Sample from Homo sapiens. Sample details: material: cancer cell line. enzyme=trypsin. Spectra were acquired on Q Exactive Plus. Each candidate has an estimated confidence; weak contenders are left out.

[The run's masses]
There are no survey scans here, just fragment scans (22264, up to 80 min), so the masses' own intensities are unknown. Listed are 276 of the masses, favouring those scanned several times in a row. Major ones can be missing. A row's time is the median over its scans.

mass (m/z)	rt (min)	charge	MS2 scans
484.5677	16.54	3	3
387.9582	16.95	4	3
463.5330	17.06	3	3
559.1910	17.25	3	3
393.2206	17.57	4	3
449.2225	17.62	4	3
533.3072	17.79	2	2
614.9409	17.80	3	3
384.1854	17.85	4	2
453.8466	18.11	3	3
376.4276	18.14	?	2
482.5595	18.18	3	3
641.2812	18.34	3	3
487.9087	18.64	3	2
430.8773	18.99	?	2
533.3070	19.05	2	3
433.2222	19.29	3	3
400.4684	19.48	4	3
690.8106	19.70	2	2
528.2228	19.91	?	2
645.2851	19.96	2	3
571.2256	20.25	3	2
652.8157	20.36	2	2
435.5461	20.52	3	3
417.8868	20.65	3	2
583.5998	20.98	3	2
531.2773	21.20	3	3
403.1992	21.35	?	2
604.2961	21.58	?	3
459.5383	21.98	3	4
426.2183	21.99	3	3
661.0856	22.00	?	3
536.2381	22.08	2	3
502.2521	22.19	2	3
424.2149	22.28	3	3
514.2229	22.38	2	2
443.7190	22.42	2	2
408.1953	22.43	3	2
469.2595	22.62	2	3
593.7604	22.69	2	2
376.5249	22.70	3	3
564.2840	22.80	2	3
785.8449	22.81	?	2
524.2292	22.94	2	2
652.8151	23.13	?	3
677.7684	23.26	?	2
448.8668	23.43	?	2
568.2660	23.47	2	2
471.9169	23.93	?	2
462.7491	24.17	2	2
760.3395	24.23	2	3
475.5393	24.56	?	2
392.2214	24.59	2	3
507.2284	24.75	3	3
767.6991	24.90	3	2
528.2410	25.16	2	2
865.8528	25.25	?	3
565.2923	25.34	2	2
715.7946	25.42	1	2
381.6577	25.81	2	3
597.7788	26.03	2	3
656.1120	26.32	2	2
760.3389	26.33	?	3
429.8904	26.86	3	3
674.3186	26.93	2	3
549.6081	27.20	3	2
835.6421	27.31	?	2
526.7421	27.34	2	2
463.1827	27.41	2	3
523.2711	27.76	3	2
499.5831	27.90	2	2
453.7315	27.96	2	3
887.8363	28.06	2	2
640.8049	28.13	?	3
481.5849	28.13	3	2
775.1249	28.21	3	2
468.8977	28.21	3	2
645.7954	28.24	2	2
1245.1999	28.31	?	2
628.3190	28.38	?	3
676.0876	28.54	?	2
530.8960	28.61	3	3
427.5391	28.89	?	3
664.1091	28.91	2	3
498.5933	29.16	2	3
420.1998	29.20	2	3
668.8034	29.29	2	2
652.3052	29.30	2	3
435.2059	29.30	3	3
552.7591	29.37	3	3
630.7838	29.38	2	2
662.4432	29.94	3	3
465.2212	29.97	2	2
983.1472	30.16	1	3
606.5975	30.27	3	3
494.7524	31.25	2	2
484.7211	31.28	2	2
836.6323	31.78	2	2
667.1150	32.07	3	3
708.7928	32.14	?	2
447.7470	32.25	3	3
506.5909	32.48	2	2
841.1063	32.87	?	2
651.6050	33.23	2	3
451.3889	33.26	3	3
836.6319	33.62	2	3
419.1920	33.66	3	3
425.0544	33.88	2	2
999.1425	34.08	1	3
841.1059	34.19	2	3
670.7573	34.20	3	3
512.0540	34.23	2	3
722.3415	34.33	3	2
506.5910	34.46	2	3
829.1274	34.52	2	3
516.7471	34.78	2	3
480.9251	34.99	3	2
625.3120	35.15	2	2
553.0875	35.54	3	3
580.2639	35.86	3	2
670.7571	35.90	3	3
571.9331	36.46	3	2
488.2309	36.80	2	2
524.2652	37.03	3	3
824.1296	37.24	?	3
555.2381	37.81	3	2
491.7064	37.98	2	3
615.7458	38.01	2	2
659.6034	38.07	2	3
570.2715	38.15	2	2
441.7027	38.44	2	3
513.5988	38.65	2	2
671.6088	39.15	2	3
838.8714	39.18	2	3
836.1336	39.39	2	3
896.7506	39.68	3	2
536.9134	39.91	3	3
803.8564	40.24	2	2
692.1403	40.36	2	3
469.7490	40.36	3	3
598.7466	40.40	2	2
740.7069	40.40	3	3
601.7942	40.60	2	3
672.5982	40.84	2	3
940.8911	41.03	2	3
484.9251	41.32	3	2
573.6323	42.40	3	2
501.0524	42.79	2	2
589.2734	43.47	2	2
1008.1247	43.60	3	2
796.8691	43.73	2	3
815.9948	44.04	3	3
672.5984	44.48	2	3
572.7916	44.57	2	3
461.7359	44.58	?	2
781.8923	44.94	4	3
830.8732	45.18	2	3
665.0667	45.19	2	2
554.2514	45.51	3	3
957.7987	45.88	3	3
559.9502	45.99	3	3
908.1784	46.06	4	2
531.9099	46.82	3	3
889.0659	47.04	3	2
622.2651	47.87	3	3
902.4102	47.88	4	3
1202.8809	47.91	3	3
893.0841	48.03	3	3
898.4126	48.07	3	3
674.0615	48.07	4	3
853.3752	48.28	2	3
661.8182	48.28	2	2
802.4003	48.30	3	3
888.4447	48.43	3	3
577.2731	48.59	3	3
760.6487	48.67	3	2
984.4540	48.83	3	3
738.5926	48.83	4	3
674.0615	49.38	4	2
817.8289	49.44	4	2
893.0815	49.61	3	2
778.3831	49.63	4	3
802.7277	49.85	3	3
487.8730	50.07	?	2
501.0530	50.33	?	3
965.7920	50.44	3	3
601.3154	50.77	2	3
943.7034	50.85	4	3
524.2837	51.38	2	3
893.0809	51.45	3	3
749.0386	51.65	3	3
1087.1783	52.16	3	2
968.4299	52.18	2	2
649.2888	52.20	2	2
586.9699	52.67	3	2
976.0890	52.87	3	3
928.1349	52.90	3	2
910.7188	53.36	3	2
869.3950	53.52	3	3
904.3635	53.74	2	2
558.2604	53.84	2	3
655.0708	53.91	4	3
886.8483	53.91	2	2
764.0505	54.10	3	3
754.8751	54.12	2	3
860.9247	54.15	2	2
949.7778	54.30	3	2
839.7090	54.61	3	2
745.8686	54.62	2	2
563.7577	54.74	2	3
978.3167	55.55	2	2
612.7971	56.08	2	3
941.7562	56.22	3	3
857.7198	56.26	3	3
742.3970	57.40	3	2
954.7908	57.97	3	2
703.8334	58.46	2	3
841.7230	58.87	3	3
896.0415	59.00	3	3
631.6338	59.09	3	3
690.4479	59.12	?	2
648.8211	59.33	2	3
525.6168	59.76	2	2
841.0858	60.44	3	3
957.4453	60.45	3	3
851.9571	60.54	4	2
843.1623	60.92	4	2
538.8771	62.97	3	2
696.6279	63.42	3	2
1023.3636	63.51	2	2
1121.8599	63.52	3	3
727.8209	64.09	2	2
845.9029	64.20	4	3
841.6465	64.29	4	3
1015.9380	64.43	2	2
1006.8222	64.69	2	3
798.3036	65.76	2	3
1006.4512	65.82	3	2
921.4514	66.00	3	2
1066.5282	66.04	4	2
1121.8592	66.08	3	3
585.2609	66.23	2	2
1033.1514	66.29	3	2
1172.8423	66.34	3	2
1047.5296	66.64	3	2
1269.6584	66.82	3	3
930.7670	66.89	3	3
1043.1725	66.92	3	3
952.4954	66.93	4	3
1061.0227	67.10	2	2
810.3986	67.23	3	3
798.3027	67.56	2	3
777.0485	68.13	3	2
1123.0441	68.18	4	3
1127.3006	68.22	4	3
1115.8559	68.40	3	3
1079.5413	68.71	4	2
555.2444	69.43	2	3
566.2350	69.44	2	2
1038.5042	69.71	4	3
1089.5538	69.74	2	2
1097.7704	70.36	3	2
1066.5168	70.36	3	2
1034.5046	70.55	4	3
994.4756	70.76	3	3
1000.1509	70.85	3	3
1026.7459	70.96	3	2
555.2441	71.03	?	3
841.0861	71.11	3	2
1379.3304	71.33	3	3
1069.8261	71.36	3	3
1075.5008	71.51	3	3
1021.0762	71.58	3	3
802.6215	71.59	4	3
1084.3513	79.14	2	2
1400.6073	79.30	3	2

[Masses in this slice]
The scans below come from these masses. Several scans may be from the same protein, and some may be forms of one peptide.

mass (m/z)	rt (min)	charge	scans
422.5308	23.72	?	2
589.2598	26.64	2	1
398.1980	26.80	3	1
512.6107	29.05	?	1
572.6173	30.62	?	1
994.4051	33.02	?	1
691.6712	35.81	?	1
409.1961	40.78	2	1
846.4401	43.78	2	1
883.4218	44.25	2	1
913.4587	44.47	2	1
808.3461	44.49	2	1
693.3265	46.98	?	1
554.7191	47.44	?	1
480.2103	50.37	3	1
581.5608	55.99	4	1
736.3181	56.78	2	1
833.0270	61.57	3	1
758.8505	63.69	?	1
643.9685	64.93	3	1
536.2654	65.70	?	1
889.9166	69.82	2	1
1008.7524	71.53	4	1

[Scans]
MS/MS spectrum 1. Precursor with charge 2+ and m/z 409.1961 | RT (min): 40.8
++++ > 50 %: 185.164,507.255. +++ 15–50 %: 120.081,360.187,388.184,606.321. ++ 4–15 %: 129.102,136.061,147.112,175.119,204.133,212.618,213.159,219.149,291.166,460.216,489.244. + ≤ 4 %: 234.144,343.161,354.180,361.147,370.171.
Proposed sequence: LVFS[Phospho]GSK - secure
Assigned peaks:
  120.081 imm(F)
  129.102 y_1-H2O
  147.112 y_1
  185.164 a_2
  213.159 b_2
  234.144 y_2
  291.166 y_3
  360.187 y_4-H3PO4
  507.255 y_5-H3PO4
  606.321 y_6-H3PO4

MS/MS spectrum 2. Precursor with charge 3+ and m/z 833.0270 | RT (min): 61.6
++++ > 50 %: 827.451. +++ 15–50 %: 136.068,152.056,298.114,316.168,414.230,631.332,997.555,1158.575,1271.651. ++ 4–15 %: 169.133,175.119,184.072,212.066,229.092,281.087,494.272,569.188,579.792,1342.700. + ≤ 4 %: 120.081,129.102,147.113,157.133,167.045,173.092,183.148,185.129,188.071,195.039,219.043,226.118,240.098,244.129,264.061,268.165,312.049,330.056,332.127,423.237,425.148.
Proposed sequence: NNS[Phospho]YTC[Carbamidomethyl]YTAAIC[Carbamidomethyl]GLPVHATFR with an M+1 precursor - uncertain; NNSYTC[Carbamidomethyl]YT[Phospho]AAIC[Carbamidomethyl]GLPVHATFR with an M+1 precursor - outside chance; NNSYT[Phospho]C[Carbamidomethyl]YTAAIC[Carbamidomethyl]GLPVHATFR with an M+1 precursor - outside chance; NNSY[Phospho]TC[Carbamidomethyl]YTAAIC[Carbamidomethyl]GLPVHATFR with an M+1 precursor - outside chance
Positional isomers that this scan does not fully resolve.
Assigned peaks (first sequence):
  120.081 imm(F)
  157.133 internal AI-CO
  173.092 internal TA
  175.119 y_1
  185.129 internal AI
  212.066 b_2-NH3
  226.118 internal TAA-H2O
  229.092 b_2
  244.129 internal TAA
  268.165 internal GLP
  298.114 b_3-H3PO4
  316.168 y_5^2
  414.230 y_7^2
  423.237 y_3
  425.148 internal YTC[Carbamidomethyl]
  494.272 y_4
  631.332 y_5
  827.451 y_7
  997.555 y_9

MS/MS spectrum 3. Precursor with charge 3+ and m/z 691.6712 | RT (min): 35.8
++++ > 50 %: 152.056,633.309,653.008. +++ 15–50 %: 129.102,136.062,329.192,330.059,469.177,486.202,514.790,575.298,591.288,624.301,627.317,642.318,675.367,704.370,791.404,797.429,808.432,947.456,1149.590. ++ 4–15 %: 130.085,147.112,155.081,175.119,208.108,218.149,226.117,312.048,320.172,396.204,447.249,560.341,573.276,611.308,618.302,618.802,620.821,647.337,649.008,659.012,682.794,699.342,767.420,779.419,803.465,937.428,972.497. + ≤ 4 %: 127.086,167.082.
Proposed sequence: RYPSSISSS[Phospho]PQKDLTQAK - favoured; RYPSSISS[Phospho]SPQKDLTQAK - outside chance
Positional isomers that this scan does not fully resolve.
Assigned peaks (first sequence):
  129.102 y_1-H2O
  130.085 y_1-NH3
  147.112 y_1
  218.149 y_2
  320.172 b_2
  396.204 b_7^2
  447.249 y_4
  514.790 y_9^2
  560.341 y_5
  573.276 b_5-H2O
  591.288 b_5
  659.012 parent-H3PO4^3
  675.367 y_6
  704.370 b_6
  791.404 b_7
  803.465 y_7
  947.456 b_9-H3PO4

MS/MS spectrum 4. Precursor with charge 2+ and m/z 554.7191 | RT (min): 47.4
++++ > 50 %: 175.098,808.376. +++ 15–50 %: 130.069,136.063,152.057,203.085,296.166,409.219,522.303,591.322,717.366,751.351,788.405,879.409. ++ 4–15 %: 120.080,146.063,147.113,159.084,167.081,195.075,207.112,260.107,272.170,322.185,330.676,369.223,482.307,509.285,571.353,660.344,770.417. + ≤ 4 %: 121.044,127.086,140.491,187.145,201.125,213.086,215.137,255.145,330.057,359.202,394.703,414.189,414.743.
Proposed sequence: MAGC[Carbamidomethyl]S[Phospho]LSFR - secure
Assigned peaks:
  120.080 imm(F)
  201.125 internal LS
  203.085 b_2
  260.107 b_3
  296.166 y_5-H3PO4^2
  322.185 y_2
  409.219 y_3
  522.303 y_4
  591.322 y_5-H3PO4
  751.351 y_6-H3PO4
  808.376 y_7-H3PO4
  879.409 y_8-H3PO4

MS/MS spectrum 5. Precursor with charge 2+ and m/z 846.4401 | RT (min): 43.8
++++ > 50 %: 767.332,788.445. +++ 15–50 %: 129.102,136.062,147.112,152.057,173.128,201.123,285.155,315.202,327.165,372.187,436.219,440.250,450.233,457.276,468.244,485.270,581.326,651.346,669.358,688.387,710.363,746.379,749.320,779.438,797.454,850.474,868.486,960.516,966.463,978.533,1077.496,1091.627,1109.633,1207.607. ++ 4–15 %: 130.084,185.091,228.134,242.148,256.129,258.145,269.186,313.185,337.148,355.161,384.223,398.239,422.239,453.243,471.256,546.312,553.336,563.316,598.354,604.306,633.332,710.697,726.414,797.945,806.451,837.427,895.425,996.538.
Proposed sequence: SLGNILQAKPTSS[Phospho]PAK - probable; SLGNILQAKPTS[Phospho]SPAK - outside chance
Positional isomers that this scan does not fully resolve.
Assigned peaks (first sequence):
  129.102 y_1-H2O
  130.084 y_1-NH3
  147.112 y_1
  173.128 a_2
  201.123 b_2
  228.134 internal NI
  242.148 internal LQ
  258.145 b_3
  285.155 internal LGN
  313.185 internal LQA
  315.202 y_3
  355.161 b_4-NH3
  372.187 b_4
  384.223 y_4-H3PO4
  398.239 internal LGNI
  457.276 a_5
  468.244 b_5-NH3
  471.256 y_5-H3PO4
  485.270 b_5
  581.326 b_6-NH3
  598.354 b_6
  604.306 y_11^2
  669.358 y_7-H3PO4
  726.414 b_7
  746.379 y_14^2
  749.320 y_7-H2O
  767.332 y_7
  779.438 b_8-H2O
  797.454 b_8
  837.427 parent-H2O^2
  868.486 y_9-H3PO4
  895.425 y_8
  966.463 y_9
  996.538 y_10-H3PO4
  1077.496 y_10-NH3
  1109.633 y_11-H3PO4
  1207.607 y_11

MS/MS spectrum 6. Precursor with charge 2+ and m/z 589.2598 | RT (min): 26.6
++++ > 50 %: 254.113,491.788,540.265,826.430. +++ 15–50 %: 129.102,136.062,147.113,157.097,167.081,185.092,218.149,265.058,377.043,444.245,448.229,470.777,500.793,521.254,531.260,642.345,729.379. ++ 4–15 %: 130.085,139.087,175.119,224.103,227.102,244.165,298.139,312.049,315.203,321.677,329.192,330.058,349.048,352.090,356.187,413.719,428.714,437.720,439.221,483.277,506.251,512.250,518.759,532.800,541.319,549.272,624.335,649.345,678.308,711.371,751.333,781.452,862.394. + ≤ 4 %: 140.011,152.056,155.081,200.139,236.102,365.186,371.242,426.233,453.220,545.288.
Proposed sequence: SPS[Phospho]PSPTPEAK - probable; S[Phospho]PSPSPTPEAK - outside chance
Positional isomers that this scan does not fully resolve.
Assigned peaks (first sequence):
  129.102 y_1-H2O
  130.085 y_1-NH3
  147.113 y_1
  157.097 a_2
  167.081 b_2-H2O
  185.092 b_2
  200.139 y_2-H2O
  218.149 y_2
  227.102 internal PE
  254.113 b_3-H3PO4
  265.058 internal PS[Phospho]
  298.139 internal PEA
  321.677 y_6^2
  352.090 b_3
  356.187 y_7-H2O^2
  413.719 y_8^2
  426.233 y_4-H2O
  444.245 y_4
  448.229 y_9-H3PO4^2
  545.288 y_5
  624.335 y_6-H2O
  642.345 y_6
  711.371 y_7-H2O
  729.379 y_7
  826.430 y_8
  862.394 b_9-H3PO4

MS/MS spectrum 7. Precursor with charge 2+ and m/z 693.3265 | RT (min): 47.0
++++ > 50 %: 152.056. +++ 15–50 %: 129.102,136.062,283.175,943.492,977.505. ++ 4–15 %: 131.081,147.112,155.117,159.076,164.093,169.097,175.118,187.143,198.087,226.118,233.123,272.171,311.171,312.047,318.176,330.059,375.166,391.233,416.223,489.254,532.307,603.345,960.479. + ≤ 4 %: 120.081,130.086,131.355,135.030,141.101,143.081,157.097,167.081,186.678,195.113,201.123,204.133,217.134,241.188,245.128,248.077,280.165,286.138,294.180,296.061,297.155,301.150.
Proposed sequence: AGS[Phospho]LPNYATINGK - secure
Assigned peaks:
  129.102 y_1-H2O
  130.086 y_1-NH3
  147.112 y_1
  198.087 b_3-H3PO4
  204.133 y_2
  296.061 b_3
  301.150 y_3-NH3
  311.171 b_4-H3PO4
  318.176 y_3
  375.166 internal PNY
  489.254 y_9^2
  532.307 y_5
  603.345 y_6
  960.479 y_9-NH3
  977.505 y_9

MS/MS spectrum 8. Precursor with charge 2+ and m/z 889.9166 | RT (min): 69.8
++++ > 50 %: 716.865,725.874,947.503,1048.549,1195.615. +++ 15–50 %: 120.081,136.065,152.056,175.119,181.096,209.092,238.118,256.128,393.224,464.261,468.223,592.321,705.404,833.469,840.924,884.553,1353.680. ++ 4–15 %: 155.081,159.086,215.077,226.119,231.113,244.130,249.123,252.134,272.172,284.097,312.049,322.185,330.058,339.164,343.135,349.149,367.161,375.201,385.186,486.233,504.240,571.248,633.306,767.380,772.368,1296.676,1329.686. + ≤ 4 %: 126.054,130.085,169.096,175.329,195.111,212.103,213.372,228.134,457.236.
Proposed sequence: FT[Phospho]PGTFTNQIQAAFR - secure
Assigned peaks:
  120.081 imm(F)
  155.081 internal PG
  175.119 y_1
  231.113 b_2-H3PO4
  238.118 internal PGT-H2O
  249.123 internal TF
  256.128 internal PGT
  322.185 y_2
  385.186 b_4-H3PO4
  393.224 y_3
  457.236 internal TNQI
  464.261 y_4
  486.233 b_5-H3PO4
  592.321 y_5
  633.306 b_6-H3PO4
  705.404 y_6
  716.865 y_13-H2O^2
  725.874 y_13^2
  833.469 y_7
  840.924 parent-H3PO4^2
  947.503 y_8
  1048.549 y_9
  1195.615 y_10
  1296.676 y_11
  1353.680 y_12

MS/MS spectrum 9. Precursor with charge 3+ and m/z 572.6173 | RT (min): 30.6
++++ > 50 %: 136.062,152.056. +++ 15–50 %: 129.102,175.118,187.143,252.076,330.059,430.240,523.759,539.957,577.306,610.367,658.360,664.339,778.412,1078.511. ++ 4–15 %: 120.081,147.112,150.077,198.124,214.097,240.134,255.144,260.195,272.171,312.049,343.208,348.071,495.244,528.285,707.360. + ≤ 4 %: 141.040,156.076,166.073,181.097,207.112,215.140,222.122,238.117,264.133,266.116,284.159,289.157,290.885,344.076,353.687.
Proposed sequence: TIS[Phospho]KKPESTSFSAPR - probable; T[Phospho]ISKKPESTSFSAPR - outside chance
Positional isomers that this scan does not fully resolve.
Assigned peaks (first sequence):
  120.081 imm(F)
  175.118 y_1
  187.143 a_2
  207.112 y_4-NH3^2
  215.140 b_2
  255.144 y_2-NH3
  272.171 y_2
  284.159 b_3-H3PO4
  289.157 y_5^2
  343.208 y_3
  430.240 y_4
  539.957 parent-H3PO4^3
  577.306 y_5
  664.339 y_6
  1078.511 y_10

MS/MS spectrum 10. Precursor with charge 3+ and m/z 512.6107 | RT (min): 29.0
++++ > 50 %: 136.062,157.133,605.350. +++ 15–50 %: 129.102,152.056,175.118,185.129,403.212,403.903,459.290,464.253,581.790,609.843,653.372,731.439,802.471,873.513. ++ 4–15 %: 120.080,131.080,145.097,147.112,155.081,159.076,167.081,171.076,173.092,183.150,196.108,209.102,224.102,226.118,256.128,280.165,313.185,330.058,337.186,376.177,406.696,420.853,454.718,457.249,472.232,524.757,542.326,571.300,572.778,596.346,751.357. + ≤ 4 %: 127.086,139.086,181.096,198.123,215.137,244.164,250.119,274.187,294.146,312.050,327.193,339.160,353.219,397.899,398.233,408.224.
Proposed sequence: AITS[Phospho]PLAAGSKPSKK - probable; AIT[Phospho]SPLAAGSKPSKK - outside chance
Positional isomers that this scan does not fully resolve.
Assigned peaks (first sequence):
  129.102 y_1-H2O
  147.112 y_1
  157.133 a_2
  185.129 b_2
  313.185 internal SKP
  353.219 internal PLAA
  459.290 y_4
  542.326 y_11^2
  731.439 y_7
  802.471 y_8
  873.513 y_9

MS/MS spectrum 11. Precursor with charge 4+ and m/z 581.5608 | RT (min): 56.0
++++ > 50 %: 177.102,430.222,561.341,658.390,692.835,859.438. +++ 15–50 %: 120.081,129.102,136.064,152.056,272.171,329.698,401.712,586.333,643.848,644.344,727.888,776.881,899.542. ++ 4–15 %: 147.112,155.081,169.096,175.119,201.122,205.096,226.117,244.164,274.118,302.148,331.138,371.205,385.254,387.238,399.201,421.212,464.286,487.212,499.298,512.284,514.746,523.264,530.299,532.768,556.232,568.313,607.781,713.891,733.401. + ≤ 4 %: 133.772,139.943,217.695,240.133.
Proposed sequence: KQDDS[Phospho]PPRPIIGPALPPGFIK - probable
Assigned peaks:
  120.081 b_2-H2O^2
  129.102 y_1-H2O
  147.112 y_1
  226.117 internal GPA
  240.133 b_2-NH3
  302.148 internal PGF
  329.698 y_6^2
  399.201 internal PPGF
  464.286 y_4
  487.212 b_4
  512.284 internal PPGFI
  556.232 b_5-H3PO4
  561.341 y_5
  607.781 b_10^2
  643.848 b_12-H3PO4^2
  644.344 b_12-H3PO4^2+i
  658.390 y_6
  692.835 b_12^2
  727.888 b_14-H3PO4^2
  776.881 b_14^2

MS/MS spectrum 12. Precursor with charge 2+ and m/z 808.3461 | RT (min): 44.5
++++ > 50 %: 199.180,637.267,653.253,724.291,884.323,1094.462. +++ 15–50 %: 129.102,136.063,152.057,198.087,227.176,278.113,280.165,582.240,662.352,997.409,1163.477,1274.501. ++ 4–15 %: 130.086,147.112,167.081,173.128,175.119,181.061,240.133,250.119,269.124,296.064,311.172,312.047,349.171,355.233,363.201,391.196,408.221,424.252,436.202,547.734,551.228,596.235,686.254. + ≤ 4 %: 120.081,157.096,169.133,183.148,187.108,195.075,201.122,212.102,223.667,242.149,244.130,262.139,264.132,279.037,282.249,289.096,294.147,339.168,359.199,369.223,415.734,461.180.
Proposed sequence: LLQS[Phospho]PLC[Carbamidomethyl]AGC[Carbamidomethyl]SSDK - secure
Assigned peaks:
  129.102 y_1-H2O
  130.086 y_1-NH3
  147.112 y_1
  199.180 a_2
  227.176 b_2
  242.149 internal LQ
  244.130 y_2-H2O
  262.139 y_2
  289.096 internal C[Carbamidomethyl]AG
  296.064 internal QS[Phospho]
  349.171 y_3
  355.233 b_3
  424.252 b_4-H3PO4
  436.202 y_4
  547.734 y_10^2
  582.240 y_11-H3PO4^2
  596.235 y_5
  653.253 y_6
  686.254 y_12-H2O^2
  724.291 y_7
  884.323 y_8
  997.409 y_9
  1094.462 y_10
  1163.477 b_10-NH3

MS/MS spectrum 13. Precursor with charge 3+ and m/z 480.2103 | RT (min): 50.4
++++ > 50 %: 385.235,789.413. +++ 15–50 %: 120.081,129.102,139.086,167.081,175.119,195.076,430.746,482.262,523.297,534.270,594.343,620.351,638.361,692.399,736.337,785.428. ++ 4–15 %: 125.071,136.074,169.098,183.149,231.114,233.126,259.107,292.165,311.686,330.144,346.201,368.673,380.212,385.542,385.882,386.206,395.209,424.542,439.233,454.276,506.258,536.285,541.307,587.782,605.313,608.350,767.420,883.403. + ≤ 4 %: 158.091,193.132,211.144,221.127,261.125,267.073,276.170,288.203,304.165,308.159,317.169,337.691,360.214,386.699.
Proposed sequence: S[Phospho]PYKFPSS[Phospho]PLR - probable; S[Phospho]PYKFPS[Phospho]SPLR - outside chance
Positional isomers that this scan does not fully resolve.
Assigned peaks (first sequence):
  120.081 imm(F)
  136.074 imm(Y)
  158.091 y_1-NH3
  167.081 b_2-H3PO4
  175.119 y_1
  193.132 y_3^2
  288.203 y_2
  330.144 b_3-H3PO4
  368.673 y_6^2
  424.542 y_10^3
  439.233 internal YKF
  454.276 y_4-H3PO4
  506.258 y_8^2
  536.285 internal PYKF
  541.307 y_5-H3PO4
  587.782 y_9^2
  605.313 b_5-H3PO4
  638.361 y_6-H3PO4
  736.337 y_6
  785.428 y_7-H3PO4
  883.403 y_7

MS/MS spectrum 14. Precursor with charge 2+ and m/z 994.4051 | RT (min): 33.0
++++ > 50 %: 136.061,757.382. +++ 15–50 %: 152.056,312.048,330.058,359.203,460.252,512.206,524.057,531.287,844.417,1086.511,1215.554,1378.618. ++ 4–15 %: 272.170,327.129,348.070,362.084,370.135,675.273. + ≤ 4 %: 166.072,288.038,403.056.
Proposed sequence: AAS[Phospho]DGQYENQSPEATSPR - secure
Assigned peaks:
  272.170 y_2
  327.129 b_4-H3PO4
  359.203 y_3
  460.252 y_4
  512.206 b_6-H3PO4
  531.287 y_5
  675.273 b_7-H3PO4
  757.382 y_7
  844.417 y_8
  1086.511 y_10
  1215.554 y_11
  1378.618 y_12

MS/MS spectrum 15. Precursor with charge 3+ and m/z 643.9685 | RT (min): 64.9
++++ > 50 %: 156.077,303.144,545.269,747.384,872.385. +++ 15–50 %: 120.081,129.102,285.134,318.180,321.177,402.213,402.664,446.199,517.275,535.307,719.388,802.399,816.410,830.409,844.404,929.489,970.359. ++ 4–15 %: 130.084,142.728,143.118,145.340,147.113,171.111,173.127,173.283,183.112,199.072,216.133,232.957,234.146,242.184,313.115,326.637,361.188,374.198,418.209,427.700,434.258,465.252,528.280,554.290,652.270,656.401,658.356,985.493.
Proposed sequence: KLS[Phospho]DQC[Carbamidomethyl]TGLQGFLVFH - secure
Assigned peaks:
  120.081 imm(F)
  143.118 internal GL-CO
  156.077 y_1
  171.111 internal GL
  242.184 b_2
  285.134 y_2-H2O
  303.144 y_2
  318.180 internal GFL
  326.637 b_5^2
  402.213 y_3
  554.290 b_5-H3PO4
  652.270 b_5
  719.388 y_6
  830.409 y_7-NH3
  872.385 b_8-H3PO4
  970.359 b_8

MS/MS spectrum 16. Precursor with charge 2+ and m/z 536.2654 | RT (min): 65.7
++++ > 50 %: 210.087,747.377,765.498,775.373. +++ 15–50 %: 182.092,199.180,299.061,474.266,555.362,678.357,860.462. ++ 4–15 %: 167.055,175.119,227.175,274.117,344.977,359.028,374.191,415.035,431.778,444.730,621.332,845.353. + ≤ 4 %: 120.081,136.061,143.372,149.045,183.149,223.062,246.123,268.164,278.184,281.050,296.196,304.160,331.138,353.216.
Proposed sequence: LLS[Phospho]GFGLER - secure
Assigned peaks:
  120.081 imm(F)
  175.119 y_1
  199.180 a_2
  227.175 b_2
  296.196 b_3-H3PO4
  304.160 y_2
  353.216 b_4-H3PO4
  374.191 y_7-H3PO4^2
  474.266 y_4
  621.332 y_5
  678.357 y_6
  747.377 y_7-H3PO4
  845.353 y_7
  860.462 y_8-H3PO4

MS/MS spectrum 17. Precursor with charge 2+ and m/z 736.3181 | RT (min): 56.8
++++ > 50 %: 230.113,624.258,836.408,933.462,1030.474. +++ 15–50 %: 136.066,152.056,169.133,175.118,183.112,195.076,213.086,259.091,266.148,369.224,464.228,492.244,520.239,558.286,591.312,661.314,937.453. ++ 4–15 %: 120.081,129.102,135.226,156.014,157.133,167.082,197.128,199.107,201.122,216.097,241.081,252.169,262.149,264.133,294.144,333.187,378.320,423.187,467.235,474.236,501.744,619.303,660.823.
Proposed sequence: EELS[Phospho]PVLC[Carbamidomethyl]MASR - secure
Assigned peaks:
  175.118 y_1
  241.081 b_2-H2O
  259.091 b_2
  262.149 y_2
  333.187 y_3
  464.228 y_4
  467.235 y_8^2
  501.744 y_9-H3PO4^2
  558.286 y_10-H3PO4^2
  624.258 y_5
  836.408 y_7
  933.462 y_8

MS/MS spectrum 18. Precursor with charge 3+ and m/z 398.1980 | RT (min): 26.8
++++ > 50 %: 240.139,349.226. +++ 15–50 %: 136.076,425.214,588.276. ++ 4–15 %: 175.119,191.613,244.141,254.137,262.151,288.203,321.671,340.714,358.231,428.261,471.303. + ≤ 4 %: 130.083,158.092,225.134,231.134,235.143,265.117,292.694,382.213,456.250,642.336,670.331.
Proposed sequence: AGPRPTT[Phospho]GSLR - outside chance; AGPRPTTGS[Phospho]LR - outside chance; AGPRPT[Phospho]TGSLR - outside chance
Positional isomers that this scan does not fully resolve.
Assigned peaks (first sequence):
  158.092 y_1-NH3
  175.119 y_1
  191.613 b_4^2
  231.134 b_5-H2O^2
  240.139 b_5^2
  288.203 y_2

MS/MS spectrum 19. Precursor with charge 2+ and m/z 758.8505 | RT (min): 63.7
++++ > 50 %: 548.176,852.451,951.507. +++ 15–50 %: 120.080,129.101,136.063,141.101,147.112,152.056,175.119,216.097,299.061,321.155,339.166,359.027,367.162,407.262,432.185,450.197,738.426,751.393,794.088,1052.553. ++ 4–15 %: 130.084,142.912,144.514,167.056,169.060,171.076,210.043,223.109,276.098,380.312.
Proposed sequence: [Gln->pyro-Glu]-QS[Phospho]SVTVTESQFLK - uncertain; [Gln->pyro-Glu]-QSS[Phospho]VTVTESQFLK - uncertain
Positional isomers that this scan does not fully resolve.
Assigned peaks (first sequence):
  120.080 imm(F)
  129.101 y_1-H2O
  130.084 y_1-NH3
  147.112 y_1
  216.097 internal SQ
  367.162 b_4-H3PO4
  407.262 y_3
  548.176 b_5-H2O
  751.393 y_6
  951.507 y_8
  1052.553 y_9

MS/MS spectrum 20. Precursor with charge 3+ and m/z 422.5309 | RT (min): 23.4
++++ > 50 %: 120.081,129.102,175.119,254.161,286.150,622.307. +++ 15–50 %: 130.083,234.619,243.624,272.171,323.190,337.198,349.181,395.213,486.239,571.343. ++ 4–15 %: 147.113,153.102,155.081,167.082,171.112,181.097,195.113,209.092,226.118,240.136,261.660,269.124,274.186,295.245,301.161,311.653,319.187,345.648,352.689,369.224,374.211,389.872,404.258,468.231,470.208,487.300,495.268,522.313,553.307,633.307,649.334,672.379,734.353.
Proposed sequence: RPT[Phospho]PTFHSSR - secure
Assigned peaks:
  120.081 imm(F)
  175.119 y_1
  234.619 y_4-H2O^2
  243.624 y_4^2
  254.161 b_2
  337.198 b_3-H3PO4
  349.181 y_3
  389.872 parent-H3PO4^3
  468.231 y_4-H2O
  486.239 y_4
  633.307 y_5
  734.353 y_6

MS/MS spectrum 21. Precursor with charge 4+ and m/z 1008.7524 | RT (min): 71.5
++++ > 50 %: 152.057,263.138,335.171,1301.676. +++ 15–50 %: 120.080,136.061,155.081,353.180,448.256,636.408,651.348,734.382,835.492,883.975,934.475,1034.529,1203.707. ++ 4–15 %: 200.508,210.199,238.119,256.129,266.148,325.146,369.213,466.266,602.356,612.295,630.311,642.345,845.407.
Proposed sequence: SPASSSLPAFLPTTHS[Phospho]PPGPQQPPASLPGLTAQPLLS[Phospho]PK - uncertain; SPASSSLPAFLPT[Phospho]THSPPGPQQPPASLPGLTAQPLLS[Phospho]PK - outside chance; SPASSSLPAFLPTT[Phospho]HSPPGPQQPPASLPGLTAQPLLS[Phospho]PK - outside chance
Positional isomers that this scan does not fully resolve.
Assigned peaks (first sequence):
  120.080 imm(F)
  155.081 internal PG
  238.119 b_3-H2O
  256.129 b_3
  266.148 internal PPA
  325.146 b_4-H2O
  353.180 internal PPAS
  369.213 internal SLPA
  466.266 internal PPASL
  602.356 y_12-H3PO4^2
  612.295 b_7-H2O
  630.311 b_7
  636.408 y_6-H3PO4
  642.345 y_12-H2O^2
  651.348 y_12^2
  734.382 y_6
  845.407 y_7-NH3
  883.975 y_17^2
  1034.529 y_9
  1203.707 y_12-H3PO4
  1301.676 y_12

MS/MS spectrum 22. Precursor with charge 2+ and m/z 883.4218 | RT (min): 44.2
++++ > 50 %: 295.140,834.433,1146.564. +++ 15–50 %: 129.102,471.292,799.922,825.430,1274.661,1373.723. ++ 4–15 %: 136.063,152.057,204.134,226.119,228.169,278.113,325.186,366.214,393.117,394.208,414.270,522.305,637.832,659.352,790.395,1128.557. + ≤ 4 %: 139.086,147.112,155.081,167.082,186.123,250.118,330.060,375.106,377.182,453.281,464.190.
Proposed sequence: S[Phospho]PQVKPASTMGMGPLGK - secure
Assigned peaks:
  129.102 y_1-H2O
  147.112 y_1
  155.081 internal GP
  167.082 b_2-H3PO4
  186.123 y_2-H2O
  204.134 y_2
  226.119 internal PQ
  228.169 internal VK
  295.140 b_3-H3PO4
  325.186 internal PQV
  375.106 b_3-H2O
  393.117 b_3
  394.208 b_4-H3PO4
  414.270 y_4
  453.281 internal PQVK
  471.292 y_5
  522.305 b_5-H3PO4
  637.832 y_13^2
  659.352 y_7
  790.395 y_8
  799.922 y_16^2
  834.433 parent-H3PO4^2
  1128.557 y_12-H2O
  1146.564 y_12
  1274.661 y_13
  1373.723 y_14

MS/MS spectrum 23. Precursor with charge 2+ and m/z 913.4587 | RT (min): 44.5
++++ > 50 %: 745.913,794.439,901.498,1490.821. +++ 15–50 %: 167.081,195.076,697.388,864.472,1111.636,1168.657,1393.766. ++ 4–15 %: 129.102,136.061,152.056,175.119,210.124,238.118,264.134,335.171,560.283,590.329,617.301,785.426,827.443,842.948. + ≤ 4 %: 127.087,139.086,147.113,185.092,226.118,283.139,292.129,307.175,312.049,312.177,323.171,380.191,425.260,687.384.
Proposed sequence: AS[Phospho]PPPQGPLPGPPGALHR - secure
Assigned peaks:
  175.119 y_1
  226.118 internal PQ
  238.118 b_3-H3PO4
  283.139 internal PQG
  312.177 y_2
  323.171 internal PPQ
  335.171 b_4-H3PO4
  380.191 internal PPQG
  425.260 y_3
  560.283 b_6-H3PO4
  590.329 internal PPQGPL
  617.301 b_7-H3PO4
  697.388 y_14^2
  745.913 y_15^2
  794.439 y_16^2
  827.443 b_9-H3PO4
  864.472 parent-H3PO4^2
  901.498 y_9
  1111.636 y_11
  1168.657 y_12
  1393.766 y_14
  1490.821 y_15

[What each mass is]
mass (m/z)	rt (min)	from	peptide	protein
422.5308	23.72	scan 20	RPT[Phospho]PTFHSSR	MACF1
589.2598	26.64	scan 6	SPS[Phospho]PSPTPEAK (site uncertain)	SMARCC2
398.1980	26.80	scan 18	AGPRPTT[Phospho]GSLR (only a guess)	-
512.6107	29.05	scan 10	AITS[Phospho]PLAAGSKPSKK (site uncertain)	HMGXB4
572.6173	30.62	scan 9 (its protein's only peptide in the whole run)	TIS[Phospho]KKPESTSFSAPR (site uncertain)	HAUS8 (rests on one peptide)
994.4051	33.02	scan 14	AAS[Phospho]DGQYENQSPEATSPR	TNS1
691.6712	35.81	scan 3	RYPSSISSS[Phospho]PQKDLTQAK (site uncertain)	UBAP2L
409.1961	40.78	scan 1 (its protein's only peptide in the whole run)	LVFS[Phospho]GSK	KDM4A (rests on one peptide)
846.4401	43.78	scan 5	SLGNILQAKPTSS[Phospho]PAK (site uncertain)	TCOF1
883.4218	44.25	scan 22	S[Phospho]PQVKPASTMGMGPLGK	TCOF1
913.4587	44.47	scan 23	AS[Phospho]PPPQGPLPGPPGALHR	OTUD5
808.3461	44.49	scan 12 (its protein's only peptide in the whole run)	LLQS[Phospho]PLC[Carbamidomethyl]AGC[Carbamidomethyl]SSDK	ANAPC2 (rests on one peptide)
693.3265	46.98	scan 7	AGS[Phospho]LPNYATINGK	TNS1
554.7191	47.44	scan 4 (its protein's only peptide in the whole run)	MAGC[Carbamidomethyl]S[Phospho]LSFR	SULT1A1 (or a close relative) (rests on one peptide)
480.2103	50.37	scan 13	S[Phospho]PYKFPSS[Phospho]PLR (site uncertain)	RB1
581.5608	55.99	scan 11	KQDDS[Phospho]PPRPIIGPALPPGFIK	GPALPP1
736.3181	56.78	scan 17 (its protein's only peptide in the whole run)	EELS[Phospho]PVLC[Carbamidomethyl]MASR	PLAGL2 (rests on one peptide)
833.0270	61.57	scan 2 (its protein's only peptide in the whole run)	NNS[Phospho]YTC[Carbamidomethyl]YTAAIC[Carbamidomethyl]GLPVHATFR with an M+1 precursor (only a guess)	SLC20A2, if the peptide is right (rests on one peptide)
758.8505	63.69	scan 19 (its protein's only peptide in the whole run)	[Gln->pyro-Glu]-QS[Phospho]SVTVTESQFLK (site uncertain)	LRRC7 (rests on one peptide)
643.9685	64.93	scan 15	KLS[Phospho]DQC[Carbamidomethyl]TGLQGFLVFH	TUBA4A
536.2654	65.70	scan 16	LLS[Phospho]GFGLER	TNS1
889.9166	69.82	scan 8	FT[Phospho]PGTFTNQIQAAFR	RPSA
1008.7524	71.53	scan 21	SPASSSLPAFLPTTHS[Phospho]PPGPQQPPASLPGLTAQPLLS[Phospho]PK (only a guess)	TNS1, if the peptide is right

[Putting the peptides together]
- Scans 5 and 22: 2 peptides of Treacle protein (TCOF1, Q13428). These scans cover residues 503-519 and 571-586 of its 1488 residues.
- Scans 7, 14 and 16: 3 peptides of Tensin-1 (TNS1, Q9HBL0). These scans cover residues 568-576, 1022-1039 and 1502-1514 of its 1839 residues. Scan 21 may belong here too.